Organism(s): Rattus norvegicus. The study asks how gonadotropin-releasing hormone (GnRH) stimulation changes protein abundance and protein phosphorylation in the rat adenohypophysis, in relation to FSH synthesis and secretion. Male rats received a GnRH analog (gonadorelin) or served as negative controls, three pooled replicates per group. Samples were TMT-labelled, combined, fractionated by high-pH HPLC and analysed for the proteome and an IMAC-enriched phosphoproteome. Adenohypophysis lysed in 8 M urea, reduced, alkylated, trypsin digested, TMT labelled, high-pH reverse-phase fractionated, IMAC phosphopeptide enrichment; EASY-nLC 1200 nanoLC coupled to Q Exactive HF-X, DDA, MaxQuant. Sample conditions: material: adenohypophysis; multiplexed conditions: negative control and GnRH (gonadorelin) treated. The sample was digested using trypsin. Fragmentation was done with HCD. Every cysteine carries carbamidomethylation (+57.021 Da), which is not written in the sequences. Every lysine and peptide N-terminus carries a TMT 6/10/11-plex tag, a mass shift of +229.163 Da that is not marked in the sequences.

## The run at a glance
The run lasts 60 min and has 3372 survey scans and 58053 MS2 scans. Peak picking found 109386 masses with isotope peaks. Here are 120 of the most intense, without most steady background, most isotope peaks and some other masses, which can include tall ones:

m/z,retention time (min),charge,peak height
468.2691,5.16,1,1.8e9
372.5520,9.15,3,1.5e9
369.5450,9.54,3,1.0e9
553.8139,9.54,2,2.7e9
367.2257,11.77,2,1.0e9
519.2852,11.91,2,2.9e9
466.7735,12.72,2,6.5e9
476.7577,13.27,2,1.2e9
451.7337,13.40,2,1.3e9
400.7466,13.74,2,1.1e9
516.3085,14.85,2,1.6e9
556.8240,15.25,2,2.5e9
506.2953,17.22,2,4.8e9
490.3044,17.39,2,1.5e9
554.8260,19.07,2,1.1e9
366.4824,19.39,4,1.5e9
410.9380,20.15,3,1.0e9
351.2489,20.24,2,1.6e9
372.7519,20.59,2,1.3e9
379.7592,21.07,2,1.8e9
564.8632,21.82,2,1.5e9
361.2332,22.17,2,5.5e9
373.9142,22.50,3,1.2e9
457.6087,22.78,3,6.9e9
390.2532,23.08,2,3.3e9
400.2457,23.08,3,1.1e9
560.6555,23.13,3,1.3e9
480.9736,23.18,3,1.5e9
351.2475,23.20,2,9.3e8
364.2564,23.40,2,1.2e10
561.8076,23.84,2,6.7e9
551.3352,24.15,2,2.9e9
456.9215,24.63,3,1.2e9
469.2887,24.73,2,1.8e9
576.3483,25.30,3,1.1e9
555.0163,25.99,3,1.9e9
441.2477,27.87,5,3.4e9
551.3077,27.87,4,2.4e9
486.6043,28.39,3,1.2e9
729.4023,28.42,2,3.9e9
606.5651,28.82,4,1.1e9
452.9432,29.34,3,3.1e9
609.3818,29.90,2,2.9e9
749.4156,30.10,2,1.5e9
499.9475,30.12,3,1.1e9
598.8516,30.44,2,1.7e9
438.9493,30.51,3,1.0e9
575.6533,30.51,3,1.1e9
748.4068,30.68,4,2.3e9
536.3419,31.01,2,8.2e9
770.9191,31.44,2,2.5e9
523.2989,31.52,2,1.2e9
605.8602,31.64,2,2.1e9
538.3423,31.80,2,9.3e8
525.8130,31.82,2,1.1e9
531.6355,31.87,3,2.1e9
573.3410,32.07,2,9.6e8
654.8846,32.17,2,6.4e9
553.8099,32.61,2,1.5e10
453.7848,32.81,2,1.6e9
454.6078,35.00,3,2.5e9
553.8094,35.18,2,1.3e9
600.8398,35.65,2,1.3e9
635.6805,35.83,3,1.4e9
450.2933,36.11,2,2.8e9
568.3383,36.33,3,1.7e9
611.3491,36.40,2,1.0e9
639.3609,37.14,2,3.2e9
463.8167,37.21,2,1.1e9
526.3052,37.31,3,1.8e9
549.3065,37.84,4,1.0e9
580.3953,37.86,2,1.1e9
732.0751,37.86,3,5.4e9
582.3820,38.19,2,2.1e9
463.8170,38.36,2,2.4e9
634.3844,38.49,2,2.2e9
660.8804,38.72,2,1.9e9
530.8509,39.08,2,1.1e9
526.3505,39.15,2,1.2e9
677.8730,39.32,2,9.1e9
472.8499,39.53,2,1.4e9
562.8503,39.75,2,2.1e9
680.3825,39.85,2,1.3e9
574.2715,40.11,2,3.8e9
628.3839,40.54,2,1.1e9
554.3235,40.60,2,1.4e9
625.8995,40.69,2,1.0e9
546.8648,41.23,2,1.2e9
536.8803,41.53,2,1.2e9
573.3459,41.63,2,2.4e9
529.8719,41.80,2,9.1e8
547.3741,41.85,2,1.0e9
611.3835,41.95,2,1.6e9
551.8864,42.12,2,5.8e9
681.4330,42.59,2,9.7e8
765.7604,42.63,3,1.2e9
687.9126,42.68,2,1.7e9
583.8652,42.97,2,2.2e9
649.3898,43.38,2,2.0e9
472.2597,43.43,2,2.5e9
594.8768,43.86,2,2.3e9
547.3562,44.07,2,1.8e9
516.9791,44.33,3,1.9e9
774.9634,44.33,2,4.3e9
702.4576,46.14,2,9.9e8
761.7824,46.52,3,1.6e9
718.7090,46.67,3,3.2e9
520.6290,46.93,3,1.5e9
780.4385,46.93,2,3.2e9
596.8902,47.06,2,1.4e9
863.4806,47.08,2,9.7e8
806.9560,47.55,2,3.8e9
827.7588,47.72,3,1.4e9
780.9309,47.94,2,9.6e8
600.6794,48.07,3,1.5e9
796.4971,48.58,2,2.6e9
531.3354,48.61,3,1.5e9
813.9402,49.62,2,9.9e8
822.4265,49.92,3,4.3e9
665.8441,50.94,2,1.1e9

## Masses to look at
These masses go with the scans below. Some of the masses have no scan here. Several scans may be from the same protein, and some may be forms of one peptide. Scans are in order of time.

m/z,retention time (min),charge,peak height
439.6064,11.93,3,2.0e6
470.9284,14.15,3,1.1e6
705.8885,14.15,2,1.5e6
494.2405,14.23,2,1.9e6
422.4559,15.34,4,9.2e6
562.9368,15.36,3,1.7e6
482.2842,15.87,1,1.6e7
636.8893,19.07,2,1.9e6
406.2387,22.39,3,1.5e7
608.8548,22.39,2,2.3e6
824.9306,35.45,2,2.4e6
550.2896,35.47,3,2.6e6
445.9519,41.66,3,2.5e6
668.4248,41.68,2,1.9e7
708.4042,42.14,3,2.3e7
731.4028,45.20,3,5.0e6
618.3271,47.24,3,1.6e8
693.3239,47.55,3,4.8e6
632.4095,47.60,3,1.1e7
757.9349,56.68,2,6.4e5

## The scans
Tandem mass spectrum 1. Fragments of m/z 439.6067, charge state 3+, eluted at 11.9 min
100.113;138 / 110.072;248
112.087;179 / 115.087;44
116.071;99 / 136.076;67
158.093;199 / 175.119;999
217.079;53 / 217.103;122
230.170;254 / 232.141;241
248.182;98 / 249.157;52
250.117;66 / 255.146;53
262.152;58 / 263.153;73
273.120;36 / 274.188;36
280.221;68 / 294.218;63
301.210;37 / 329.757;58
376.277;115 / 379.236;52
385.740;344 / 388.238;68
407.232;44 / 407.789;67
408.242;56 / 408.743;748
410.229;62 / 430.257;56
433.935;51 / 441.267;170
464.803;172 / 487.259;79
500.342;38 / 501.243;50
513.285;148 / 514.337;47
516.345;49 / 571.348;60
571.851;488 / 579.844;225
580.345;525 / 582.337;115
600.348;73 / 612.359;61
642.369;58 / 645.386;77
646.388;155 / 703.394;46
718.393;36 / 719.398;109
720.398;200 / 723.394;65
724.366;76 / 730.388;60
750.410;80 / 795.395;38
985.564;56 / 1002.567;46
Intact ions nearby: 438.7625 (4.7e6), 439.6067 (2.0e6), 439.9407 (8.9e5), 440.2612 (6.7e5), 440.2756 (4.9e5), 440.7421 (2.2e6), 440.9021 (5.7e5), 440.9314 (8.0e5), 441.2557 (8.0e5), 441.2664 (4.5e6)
Candidates:
1. KVQNVDR, 95%
Source protein: Angiotensin-converting enzyme (Ace, P47820)
Assigned peaks:
y1 175.119
b6 2+ 571.851
intact tag 230.170
y1-NH3 158.093
immonium R-NH3 112.087
b4 2+ 464.803
b1 2+ 294.218
y6 730.388
prec-NH3 3+ 433.935
b5 2+ 514.337
y2-NH3 273.120

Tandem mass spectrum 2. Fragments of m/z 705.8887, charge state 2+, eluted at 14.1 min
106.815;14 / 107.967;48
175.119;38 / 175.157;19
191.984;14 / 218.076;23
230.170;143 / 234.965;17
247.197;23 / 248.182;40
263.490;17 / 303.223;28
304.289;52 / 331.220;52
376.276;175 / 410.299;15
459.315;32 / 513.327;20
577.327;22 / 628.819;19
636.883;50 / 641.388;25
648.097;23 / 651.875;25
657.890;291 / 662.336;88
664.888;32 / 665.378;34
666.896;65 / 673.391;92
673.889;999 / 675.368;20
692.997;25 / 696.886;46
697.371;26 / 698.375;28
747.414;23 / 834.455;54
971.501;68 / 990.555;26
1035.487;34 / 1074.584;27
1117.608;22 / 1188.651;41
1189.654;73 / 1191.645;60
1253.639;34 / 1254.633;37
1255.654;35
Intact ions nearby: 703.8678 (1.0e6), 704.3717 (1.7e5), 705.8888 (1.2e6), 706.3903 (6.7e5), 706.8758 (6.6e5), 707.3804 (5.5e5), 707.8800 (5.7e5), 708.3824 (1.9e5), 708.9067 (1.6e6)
Candidates:
1. TM[Oxidation]VSQQDK, 90%
Source protein: ATP-binding cassette sub-family D member 3 (Abcd3, P16970)
Assigned peaks:
prec-CH4SO 2+ 673.889
y1 376.276
intact tag 230.170
b7-CH4SO 971.501
y5 834.455
b1 331.220
prec-H2O 2+ 696.886
b7 1035.487
a1 303.223
prec-NH3 2+ 697.371
y4 747.414
b3 577.327
b3-CH4SO 513.327

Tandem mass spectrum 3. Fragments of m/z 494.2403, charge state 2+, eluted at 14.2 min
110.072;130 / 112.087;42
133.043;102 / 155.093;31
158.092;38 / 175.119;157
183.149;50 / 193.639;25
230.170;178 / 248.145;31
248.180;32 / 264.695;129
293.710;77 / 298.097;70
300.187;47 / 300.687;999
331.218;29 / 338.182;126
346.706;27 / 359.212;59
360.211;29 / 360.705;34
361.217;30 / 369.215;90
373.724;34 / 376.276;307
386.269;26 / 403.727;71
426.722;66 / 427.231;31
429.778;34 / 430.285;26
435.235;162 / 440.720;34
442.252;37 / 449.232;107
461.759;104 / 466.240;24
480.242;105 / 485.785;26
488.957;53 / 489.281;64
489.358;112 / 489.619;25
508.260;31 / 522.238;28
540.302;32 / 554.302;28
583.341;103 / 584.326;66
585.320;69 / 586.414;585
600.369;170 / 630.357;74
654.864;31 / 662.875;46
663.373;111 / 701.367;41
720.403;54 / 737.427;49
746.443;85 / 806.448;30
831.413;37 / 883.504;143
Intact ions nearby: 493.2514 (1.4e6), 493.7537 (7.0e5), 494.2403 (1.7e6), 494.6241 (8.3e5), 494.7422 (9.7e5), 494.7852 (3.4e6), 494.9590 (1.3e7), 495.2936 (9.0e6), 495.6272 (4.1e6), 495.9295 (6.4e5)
Candidates: no peptide assigned
Seems to contain ions of: RVDHCPIK/3 at m/z 494.96, with y1 376.276, y2 489.358, y3 586.414, b3 600.369, b4 737.427, y4 746.443, y5 883.504

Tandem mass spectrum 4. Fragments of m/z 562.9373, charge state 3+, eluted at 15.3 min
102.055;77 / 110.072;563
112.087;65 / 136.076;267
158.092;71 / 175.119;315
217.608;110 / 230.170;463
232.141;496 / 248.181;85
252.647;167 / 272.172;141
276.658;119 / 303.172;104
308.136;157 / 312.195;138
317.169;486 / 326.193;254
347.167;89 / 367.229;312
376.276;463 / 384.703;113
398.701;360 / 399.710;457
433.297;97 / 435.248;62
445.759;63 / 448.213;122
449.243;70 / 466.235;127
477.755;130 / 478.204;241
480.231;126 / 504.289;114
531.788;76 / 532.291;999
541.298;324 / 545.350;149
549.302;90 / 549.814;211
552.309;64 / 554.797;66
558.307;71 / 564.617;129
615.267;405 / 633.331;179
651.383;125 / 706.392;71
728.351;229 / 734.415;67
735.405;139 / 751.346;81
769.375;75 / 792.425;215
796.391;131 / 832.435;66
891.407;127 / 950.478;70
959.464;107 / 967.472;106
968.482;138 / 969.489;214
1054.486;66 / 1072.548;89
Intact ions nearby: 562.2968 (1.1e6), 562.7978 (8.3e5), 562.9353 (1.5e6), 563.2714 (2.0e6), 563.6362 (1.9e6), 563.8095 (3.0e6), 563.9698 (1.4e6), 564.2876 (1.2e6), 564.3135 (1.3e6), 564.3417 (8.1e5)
Candidates:
1. HHEYYLHMDGR, 99%
Source protein: ATP-binding cassette sub-family D member 3 (Abcd3, P16970)
Assigned peaks:
immonium H 110.072
y2 232.141
b3 2+ 317.169
intact tag 230.170
y5 615.267
b4 2+ 398.701
y1 175.119
b1 367.229
immonium Y 136.076
y4 478.204
y6 728.351
b3 633.331
b2 2+ 252.647
y5 2+ 308.136
b4 796.391
y7 891.407
b5 2+ 480.231
b2 504.289
b5 959.464
y3 347.167
b6 1072.548
immonium E 102.055
y1-NH3 158.092
y8 1054.486
immonium R-NH3 112.087

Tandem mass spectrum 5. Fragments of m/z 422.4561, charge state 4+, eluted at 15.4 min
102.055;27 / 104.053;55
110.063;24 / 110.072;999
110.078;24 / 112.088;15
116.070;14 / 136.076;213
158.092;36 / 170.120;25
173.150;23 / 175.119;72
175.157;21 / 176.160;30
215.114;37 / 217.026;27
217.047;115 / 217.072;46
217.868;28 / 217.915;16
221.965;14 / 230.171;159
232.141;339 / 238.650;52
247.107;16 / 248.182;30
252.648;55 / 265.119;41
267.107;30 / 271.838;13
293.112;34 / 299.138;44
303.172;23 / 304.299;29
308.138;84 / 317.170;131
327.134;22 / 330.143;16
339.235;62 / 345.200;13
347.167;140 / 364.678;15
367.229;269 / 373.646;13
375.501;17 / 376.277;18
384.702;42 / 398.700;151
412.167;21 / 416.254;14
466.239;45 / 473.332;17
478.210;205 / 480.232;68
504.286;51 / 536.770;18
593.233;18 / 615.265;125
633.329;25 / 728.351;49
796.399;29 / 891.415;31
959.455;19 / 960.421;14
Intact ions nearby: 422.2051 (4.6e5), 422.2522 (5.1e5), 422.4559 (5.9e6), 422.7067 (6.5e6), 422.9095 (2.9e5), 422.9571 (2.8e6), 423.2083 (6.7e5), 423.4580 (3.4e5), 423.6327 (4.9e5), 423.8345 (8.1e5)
The same neutral mass as scan 4, at another charge and at about the same time. Recurring here: scan 4's y1, y2, y3, y4, y5, y5 2+, y6 and y7.
Candidates:
1. HHEYYLHMDGR, 99%
Source protein: ATP-binding cassette sub-family D member 3 (Abcd3, P16970)
Assigned peaks:
immonium H 110.072
y2 232.141
b1 367.229
immonium Y 136.076
y4 478.210
intact tag 230.171
b4 2+ 398.700
y3 347.167
b3 2+ 317.170
y5 615.265
y5 2+ 308.138
y1 175.119
b5 2+ 480.232
a1 339.235
b2 2+ 252.648
immonium M 104.053
b2 504.286
y6 728.351
int. YY-CO 299.138
int. EY-CO 265.119
y2-NH3 215.114
y1-NH3 158.092
int. EY 293.112
y7 891.415
int. HE 267.107
b4 796.399
immonium E 102.055
b3 633.329
int. YY 327.134
b5 959.455
b6 2+ 536.770
int. HEYY 593.233
y3-NH3 330.143
y6 2+ 364.678
immonium R-NH3 112.088

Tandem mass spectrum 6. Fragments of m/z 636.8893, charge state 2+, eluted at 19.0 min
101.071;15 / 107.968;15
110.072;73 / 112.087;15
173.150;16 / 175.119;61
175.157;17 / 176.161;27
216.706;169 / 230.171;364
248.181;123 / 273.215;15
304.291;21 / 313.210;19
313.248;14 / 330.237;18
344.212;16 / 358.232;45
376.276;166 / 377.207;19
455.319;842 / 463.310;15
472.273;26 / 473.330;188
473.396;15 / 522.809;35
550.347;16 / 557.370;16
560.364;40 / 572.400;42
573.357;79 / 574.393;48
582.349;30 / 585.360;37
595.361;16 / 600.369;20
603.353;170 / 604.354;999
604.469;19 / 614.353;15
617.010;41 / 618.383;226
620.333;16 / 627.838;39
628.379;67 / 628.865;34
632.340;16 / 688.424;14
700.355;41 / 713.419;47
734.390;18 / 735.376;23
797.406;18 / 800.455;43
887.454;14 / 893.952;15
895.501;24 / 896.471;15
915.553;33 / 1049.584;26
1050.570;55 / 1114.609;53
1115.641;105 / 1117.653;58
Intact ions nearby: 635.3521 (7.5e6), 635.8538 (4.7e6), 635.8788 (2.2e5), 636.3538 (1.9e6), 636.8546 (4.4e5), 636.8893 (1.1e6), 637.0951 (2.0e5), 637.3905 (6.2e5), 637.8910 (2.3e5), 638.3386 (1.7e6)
Candidates:
1. QNLQSPK, 99%
Source protein: Nitric oxide synthase 1 (Nos1, P29476)
Assigned peaks:
y2-H2O 455.319
intact tag 230.171
y2 473.330
y1 376.276
prec-NH3 2+ 628.379
b4 713.419
b1 358.232
b5 800.455
y3 560.364
b3 585.360
y6 915.553
b2 472.273
a1 330.237
a3 557.370
immonium Q 101.071
y4 688.424

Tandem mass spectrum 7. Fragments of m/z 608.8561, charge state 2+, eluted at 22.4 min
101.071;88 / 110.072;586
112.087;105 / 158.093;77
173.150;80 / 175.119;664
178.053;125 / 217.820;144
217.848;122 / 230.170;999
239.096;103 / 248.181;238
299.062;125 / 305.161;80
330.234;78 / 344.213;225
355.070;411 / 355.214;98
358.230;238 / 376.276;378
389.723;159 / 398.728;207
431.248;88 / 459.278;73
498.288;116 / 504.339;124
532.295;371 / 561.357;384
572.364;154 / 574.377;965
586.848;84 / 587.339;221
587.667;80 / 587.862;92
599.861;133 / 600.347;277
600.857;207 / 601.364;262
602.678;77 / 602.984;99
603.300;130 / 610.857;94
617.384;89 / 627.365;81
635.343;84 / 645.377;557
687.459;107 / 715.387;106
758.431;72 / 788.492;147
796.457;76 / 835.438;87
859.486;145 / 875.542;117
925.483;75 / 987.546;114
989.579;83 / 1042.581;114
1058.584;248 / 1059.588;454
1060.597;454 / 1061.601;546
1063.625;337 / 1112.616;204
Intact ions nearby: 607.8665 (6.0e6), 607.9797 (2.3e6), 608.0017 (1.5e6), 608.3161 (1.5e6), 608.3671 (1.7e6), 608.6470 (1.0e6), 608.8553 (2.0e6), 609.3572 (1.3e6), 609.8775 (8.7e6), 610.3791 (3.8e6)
Candidates:
1. QTIHSVFR, 99%
Source protein: ATP-binding cassette sub-family D member 3 (Abcd3, P16970)
Assigned peaks:
intact tag 230.170
y1 175.119
immonium H 110.072
prec-NH3 2+ 600.347
b1 358.230
b5 2+ 398.728
b5-H2O 2+ 389.723
b3 572.364
y7 859.486
b7 1042.581
immonium R-NH3 112.087
b4 2+ 355.214
immonium Q 101.071
y2-NH3 305.161
a1 330.234
y1-NH3 158.093
b5 796.457
b2 459.278
y6 758.431

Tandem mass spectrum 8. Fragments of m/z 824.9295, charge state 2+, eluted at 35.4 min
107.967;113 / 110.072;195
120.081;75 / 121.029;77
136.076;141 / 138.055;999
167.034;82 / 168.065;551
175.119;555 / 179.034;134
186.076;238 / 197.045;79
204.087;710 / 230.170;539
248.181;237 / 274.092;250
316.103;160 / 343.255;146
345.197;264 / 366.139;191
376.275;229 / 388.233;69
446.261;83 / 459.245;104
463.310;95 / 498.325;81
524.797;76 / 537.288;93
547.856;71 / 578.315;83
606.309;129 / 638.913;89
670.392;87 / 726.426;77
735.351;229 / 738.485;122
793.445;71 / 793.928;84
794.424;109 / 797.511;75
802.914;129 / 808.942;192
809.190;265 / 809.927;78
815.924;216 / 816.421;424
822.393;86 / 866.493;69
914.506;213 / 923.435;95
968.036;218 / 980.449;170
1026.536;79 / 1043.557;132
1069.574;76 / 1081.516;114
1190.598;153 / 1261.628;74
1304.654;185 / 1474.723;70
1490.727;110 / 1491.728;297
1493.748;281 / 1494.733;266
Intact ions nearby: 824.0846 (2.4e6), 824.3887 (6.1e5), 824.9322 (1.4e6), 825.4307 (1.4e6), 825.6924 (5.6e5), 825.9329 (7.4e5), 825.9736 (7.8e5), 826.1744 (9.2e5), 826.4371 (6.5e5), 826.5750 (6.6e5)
Candidates:
1. DNFESTGPLANVR, 99%
Source protein: Nitric oxide synthase 1 (Nos1, P29476)
Assigned peaks:
y1 175.119
intact tag 230.170
prec-NH3 2+ 816.421
b1 345.197
b4 735.351
prec-H2O 2+ 815.924
y9 914.506
y12 1304.654
b7 980.449
b9 1190.598
y10 1043.557
b3 606.309
b2 459.245
b6 923.435
b5 822.393
a3 578.315
y10-NH3 1026.536
y7 726.426
immonium F 120.081
b10 1261.628
b12 1474.723
y3 388.233

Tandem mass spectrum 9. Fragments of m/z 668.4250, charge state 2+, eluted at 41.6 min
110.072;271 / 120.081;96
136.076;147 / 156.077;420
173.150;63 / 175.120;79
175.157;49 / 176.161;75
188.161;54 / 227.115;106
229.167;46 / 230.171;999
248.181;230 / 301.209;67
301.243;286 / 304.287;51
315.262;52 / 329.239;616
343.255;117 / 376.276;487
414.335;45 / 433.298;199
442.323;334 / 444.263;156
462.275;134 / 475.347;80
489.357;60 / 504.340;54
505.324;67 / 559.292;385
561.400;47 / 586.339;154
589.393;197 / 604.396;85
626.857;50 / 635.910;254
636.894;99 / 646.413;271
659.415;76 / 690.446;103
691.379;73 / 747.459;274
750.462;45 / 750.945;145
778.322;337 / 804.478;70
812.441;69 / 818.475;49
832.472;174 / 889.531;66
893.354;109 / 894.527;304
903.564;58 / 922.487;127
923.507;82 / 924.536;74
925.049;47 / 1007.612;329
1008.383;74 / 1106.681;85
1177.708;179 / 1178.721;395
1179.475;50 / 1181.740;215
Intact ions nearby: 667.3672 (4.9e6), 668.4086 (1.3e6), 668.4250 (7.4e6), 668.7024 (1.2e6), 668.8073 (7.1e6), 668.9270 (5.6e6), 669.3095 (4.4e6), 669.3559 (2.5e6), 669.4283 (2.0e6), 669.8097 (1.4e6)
Candidates:
1. VIFTGGVGK, 99%
Source protein: Choline/ethanolaminephosphotransferase 1 (Cept1, Q6AXM5)
Assigned peaks:
intact tag 230.171
b1 329.239
y1 376.276
b2 442.323
y8 1007.612
y7 894.527
a1 301.243
b5 747.459
y5 646.413
y2 433.298
b3 589.393
b4 690.446
immonium F 120.081
prec-H2O 2+ 659.415
b6 804.478
a3 561.400

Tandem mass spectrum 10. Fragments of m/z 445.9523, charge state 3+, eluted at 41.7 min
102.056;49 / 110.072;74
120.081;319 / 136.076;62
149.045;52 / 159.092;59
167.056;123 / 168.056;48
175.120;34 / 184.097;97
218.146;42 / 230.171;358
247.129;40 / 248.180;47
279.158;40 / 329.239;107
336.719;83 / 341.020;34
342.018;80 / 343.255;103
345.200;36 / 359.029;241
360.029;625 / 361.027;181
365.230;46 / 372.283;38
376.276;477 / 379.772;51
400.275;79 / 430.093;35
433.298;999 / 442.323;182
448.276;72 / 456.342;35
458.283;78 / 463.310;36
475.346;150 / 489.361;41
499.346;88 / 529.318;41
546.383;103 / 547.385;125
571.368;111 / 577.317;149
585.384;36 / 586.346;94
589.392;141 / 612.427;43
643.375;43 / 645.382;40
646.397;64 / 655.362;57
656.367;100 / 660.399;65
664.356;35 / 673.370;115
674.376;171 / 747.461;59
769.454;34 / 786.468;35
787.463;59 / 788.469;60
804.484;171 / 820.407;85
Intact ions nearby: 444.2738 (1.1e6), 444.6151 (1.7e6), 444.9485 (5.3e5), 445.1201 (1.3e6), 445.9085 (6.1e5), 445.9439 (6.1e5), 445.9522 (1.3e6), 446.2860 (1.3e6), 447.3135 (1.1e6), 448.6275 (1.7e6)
Same neutral mass as scan 9, in a different charge state and at about the same time. The peaks in common include scan 9's b1, b2, b3, b5, b6, y1 and y2.
Candidates:
1. VIFTGGVGK, 99%
Source protein: Choline/ethanolaminephosphotransferase 1 (Cept1, Q6AXM5)
Assigned peaks:
y2 433.298
y1 376.276
intact tag 230.171
immonium F 120.081
b2 442.323
b6 804.484
b3 589.392
b1 329.239
b5 747.461
y6-H2O 2+ 365.230
b6-H2O 786.468

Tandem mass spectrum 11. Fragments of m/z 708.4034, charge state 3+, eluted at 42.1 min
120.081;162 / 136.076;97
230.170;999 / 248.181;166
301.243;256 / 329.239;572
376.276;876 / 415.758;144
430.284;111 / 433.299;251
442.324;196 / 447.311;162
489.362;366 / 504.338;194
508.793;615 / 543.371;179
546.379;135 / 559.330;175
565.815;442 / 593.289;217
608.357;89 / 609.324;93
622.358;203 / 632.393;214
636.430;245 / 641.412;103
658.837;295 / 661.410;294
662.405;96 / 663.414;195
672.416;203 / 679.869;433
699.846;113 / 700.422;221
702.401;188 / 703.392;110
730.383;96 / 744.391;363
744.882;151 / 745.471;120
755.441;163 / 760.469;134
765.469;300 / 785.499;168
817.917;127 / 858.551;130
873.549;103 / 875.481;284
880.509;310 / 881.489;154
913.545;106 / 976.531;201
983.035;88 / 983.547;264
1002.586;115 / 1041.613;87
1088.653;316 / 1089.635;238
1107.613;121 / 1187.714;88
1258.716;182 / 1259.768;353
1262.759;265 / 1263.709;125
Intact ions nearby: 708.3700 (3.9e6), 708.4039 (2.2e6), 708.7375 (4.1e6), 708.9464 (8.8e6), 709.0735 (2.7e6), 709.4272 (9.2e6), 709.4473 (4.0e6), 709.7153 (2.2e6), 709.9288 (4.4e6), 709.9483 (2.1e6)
Candidates:
1. KGGEADNLDEFLK, 99%
Source protein: RAD21 homolog (S. pombe) (Rad21, A0A8I6ANZ0)
Assigned peaks:
intact tag 230.170
y1 376.276
b6 2+ 508.793
b7 2+ 565.815
b9 2+ 679.869
y2 489.362
b10 2+ 744.391
y5 880.509
y4 765.469
y3 636.430
b8 2+ 622.358
prec-H2O 3+ 702.401
immonium F 120.081
b4 2+ 415.758
b11 2+ 817.917
y7 1107.613
Likely interfering peptide: VTELLQQK/2 at m/z 708.95, with b2 430.284, y2 504.338, b3 559.330, y3 632.393, b4 672.416, b5 785.499, b7 1041.613, y7 1088.653

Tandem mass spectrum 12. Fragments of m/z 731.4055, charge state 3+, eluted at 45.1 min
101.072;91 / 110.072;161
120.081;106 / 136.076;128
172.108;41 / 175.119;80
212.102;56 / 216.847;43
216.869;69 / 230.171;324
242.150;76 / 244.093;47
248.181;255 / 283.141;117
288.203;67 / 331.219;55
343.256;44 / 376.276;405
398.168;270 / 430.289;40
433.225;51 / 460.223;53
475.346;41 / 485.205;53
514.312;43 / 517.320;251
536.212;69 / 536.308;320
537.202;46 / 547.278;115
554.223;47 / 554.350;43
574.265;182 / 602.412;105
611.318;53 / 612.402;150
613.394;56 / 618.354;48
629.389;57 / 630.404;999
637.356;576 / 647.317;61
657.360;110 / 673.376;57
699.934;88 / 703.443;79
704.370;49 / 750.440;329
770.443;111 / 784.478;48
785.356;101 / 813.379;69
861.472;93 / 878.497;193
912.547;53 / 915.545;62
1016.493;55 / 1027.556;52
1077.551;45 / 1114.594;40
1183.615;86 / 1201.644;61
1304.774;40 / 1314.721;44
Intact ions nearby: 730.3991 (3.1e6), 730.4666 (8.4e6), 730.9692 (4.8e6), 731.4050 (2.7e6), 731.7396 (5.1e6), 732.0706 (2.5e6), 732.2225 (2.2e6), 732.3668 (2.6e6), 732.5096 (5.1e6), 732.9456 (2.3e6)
Candidates:
1. SISIPGQDSSLQLTCK, 99%
Source protein: Estrogen-induced osteoclastogenesis regulator 1 (Eeig1, M0RAC2)
Assigned peaks:
b4 630.404
y3 637.356
y1 376.276
y4 750.440
intact tag 230.171
y2 536.308
int. PGQD 398.168
b3 517.320
y5 878.497
int. PGQ 283.141
a4 602.412
y5-NH3 861.472
immonium Q 101.072
b10-H2O 1183.615
int. LQ 242.150
b7 912.547
b8 1027.556
b6 784.478
int. QD 244.093
b11 1314.721
b9 1114.594
b2 430.289

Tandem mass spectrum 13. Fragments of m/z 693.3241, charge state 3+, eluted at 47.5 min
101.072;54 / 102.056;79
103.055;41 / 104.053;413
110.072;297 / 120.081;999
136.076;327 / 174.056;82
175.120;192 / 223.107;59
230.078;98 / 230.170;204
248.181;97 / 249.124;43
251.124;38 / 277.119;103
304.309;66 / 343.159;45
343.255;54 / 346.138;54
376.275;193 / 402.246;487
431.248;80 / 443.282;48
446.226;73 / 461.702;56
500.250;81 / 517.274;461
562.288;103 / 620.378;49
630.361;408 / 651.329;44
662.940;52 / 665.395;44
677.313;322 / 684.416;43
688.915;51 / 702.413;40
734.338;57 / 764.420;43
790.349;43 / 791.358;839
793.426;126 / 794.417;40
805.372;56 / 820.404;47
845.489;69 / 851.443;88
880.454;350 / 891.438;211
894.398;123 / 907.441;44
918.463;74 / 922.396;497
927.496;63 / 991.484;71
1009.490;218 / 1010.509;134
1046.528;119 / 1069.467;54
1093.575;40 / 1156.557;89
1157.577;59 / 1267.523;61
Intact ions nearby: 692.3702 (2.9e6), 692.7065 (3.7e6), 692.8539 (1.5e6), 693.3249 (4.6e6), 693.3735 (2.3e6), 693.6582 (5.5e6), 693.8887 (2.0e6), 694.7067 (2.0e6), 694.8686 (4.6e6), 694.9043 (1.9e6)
Candidates: not identified

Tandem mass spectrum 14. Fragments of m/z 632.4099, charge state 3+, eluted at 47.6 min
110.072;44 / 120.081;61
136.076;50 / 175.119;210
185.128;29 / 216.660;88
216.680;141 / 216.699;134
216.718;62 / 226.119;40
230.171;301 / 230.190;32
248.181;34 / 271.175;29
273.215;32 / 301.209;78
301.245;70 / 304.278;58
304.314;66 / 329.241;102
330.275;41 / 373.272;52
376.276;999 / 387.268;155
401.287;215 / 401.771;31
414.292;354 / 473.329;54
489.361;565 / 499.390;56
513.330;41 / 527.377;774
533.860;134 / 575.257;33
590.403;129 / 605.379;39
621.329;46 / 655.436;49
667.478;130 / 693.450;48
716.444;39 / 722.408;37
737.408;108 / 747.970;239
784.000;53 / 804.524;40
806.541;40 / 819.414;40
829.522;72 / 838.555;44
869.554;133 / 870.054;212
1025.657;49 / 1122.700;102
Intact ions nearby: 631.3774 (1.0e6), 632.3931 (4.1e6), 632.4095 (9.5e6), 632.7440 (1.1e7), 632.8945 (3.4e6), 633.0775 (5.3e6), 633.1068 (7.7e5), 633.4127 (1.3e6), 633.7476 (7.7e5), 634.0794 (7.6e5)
Candidates:
1. VSKPPVIISDLIR, 99%
Source protein: Nitric oxide synthase 1 (Nos1, P29476)
Assigned peaks:
intact tag 230.171
b10 2+ 747.970
y3 401.287
y1 175.119
b3 2+ 387.268
b6 2+ 533.860
b7 2+ 590.403
y10 1122.700
b1 329.241
y7 829.522
a1 301.245
y12 2+ 784.000
y9 1025.657
y9 2+ 513.330
b11 2+ 804.524
y6 716.444
y2-NH3 271.175

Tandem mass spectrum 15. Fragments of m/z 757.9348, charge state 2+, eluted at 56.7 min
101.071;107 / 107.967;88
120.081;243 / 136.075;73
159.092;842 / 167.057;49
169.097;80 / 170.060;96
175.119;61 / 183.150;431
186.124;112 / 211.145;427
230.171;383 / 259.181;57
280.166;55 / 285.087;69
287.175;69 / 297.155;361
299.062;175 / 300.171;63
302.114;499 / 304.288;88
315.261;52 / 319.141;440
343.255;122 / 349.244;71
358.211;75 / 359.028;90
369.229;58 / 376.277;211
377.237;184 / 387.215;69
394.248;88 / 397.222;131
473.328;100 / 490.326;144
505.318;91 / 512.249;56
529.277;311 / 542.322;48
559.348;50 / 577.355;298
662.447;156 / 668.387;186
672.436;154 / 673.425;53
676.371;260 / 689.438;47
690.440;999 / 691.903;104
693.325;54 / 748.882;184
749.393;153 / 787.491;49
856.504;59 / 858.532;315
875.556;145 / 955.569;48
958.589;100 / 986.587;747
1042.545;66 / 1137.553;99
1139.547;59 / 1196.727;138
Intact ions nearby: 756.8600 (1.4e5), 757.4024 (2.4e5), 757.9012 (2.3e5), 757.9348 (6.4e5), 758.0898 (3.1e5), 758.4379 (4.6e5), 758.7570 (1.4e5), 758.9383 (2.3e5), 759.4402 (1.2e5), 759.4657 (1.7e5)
Candidates:
1. LFSLPAQPLWN, 99%
Source protein: RAD21 homolog (S. pombe) (Rad21, A0A8I6ANZ0)
Assigned peaks:
b4 690.440
immonium W 159.092
b7 986.587
y2-NH3 302.114
y2 319.141
int. LP-CO 183.150
int. LP 211.145
intact tag 230.171
int. PAQ 297.155
b6 858.532
y4 529.277
b3 577.355
immonium F 120.081
a4 662.447
b4-H2O 672.436
b2 490.326
b9 1196.727
int. PLW 397.222
b1 343.255
immonium Q 101.071
a7 958.589
int. PA 169.097
int. LW 300.171
y4-NH3 512.249
a1 315.261
b3-H2O 559.348
b5 787.491

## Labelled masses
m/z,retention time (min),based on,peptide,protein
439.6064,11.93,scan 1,KVQNVDR,Ace
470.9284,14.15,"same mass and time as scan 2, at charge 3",TM[Oxidation]VSQQDK,Abcd3
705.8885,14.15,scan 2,TM[Oxidation]VSQQDK,Abcd3
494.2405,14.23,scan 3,unknown,-
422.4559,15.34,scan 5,HHEYYLHMDGR,Abcd3
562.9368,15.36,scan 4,HHEYYLHMDGR,Abcd3
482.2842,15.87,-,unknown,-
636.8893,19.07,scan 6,QNLQSPK,Nos1
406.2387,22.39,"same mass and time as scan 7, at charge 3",QTIHSVFR,Abcd3
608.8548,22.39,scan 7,QTIHSVFR,Abcd3
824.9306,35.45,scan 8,DNFESTGPLANVR,Nos1
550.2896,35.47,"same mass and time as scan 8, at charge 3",DNFESTGPLANVR,Nos1
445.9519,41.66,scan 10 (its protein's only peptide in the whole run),VIFTGGVGK,Cept1 (rests on one peptide)
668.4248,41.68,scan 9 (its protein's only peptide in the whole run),VIFTGGVGK,Cept1 (rests on one peptide)
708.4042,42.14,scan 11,KGGEADNLDEFLK,Rad21
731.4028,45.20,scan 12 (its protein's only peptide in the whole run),SISIPGQDSSLQLTCK,Eeig1 (rests on one peptide)
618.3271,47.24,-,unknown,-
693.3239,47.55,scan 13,unknown,-
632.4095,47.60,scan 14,VSKPPVIISDLIR,Nos1
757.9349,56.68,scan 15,LFSLPAQPLWN,Rad21

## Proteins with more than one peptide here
- Scans 2, 4, 5 and 7: 3 peptides of ATP-binding cassette sub-family D member 3 (Abcd3, P16970). These scans cover residues 290-297, 409-416 and 632-642 of its 659 residues.
- Scans 6, 8 and 14: 3 peptides of Nitric oxide synthase 1 (Nos1, P29476). These scans cover residues 36-48, 866-878 and 1001-1007 of its 1429 residues.
- Scans 11 and 15: 2 peptides of RAD21 homolog (S. pombe) (Rad21, A0A8I6ANZ0). These scans cover residues 372-382 and 406-418 of its 635 residues.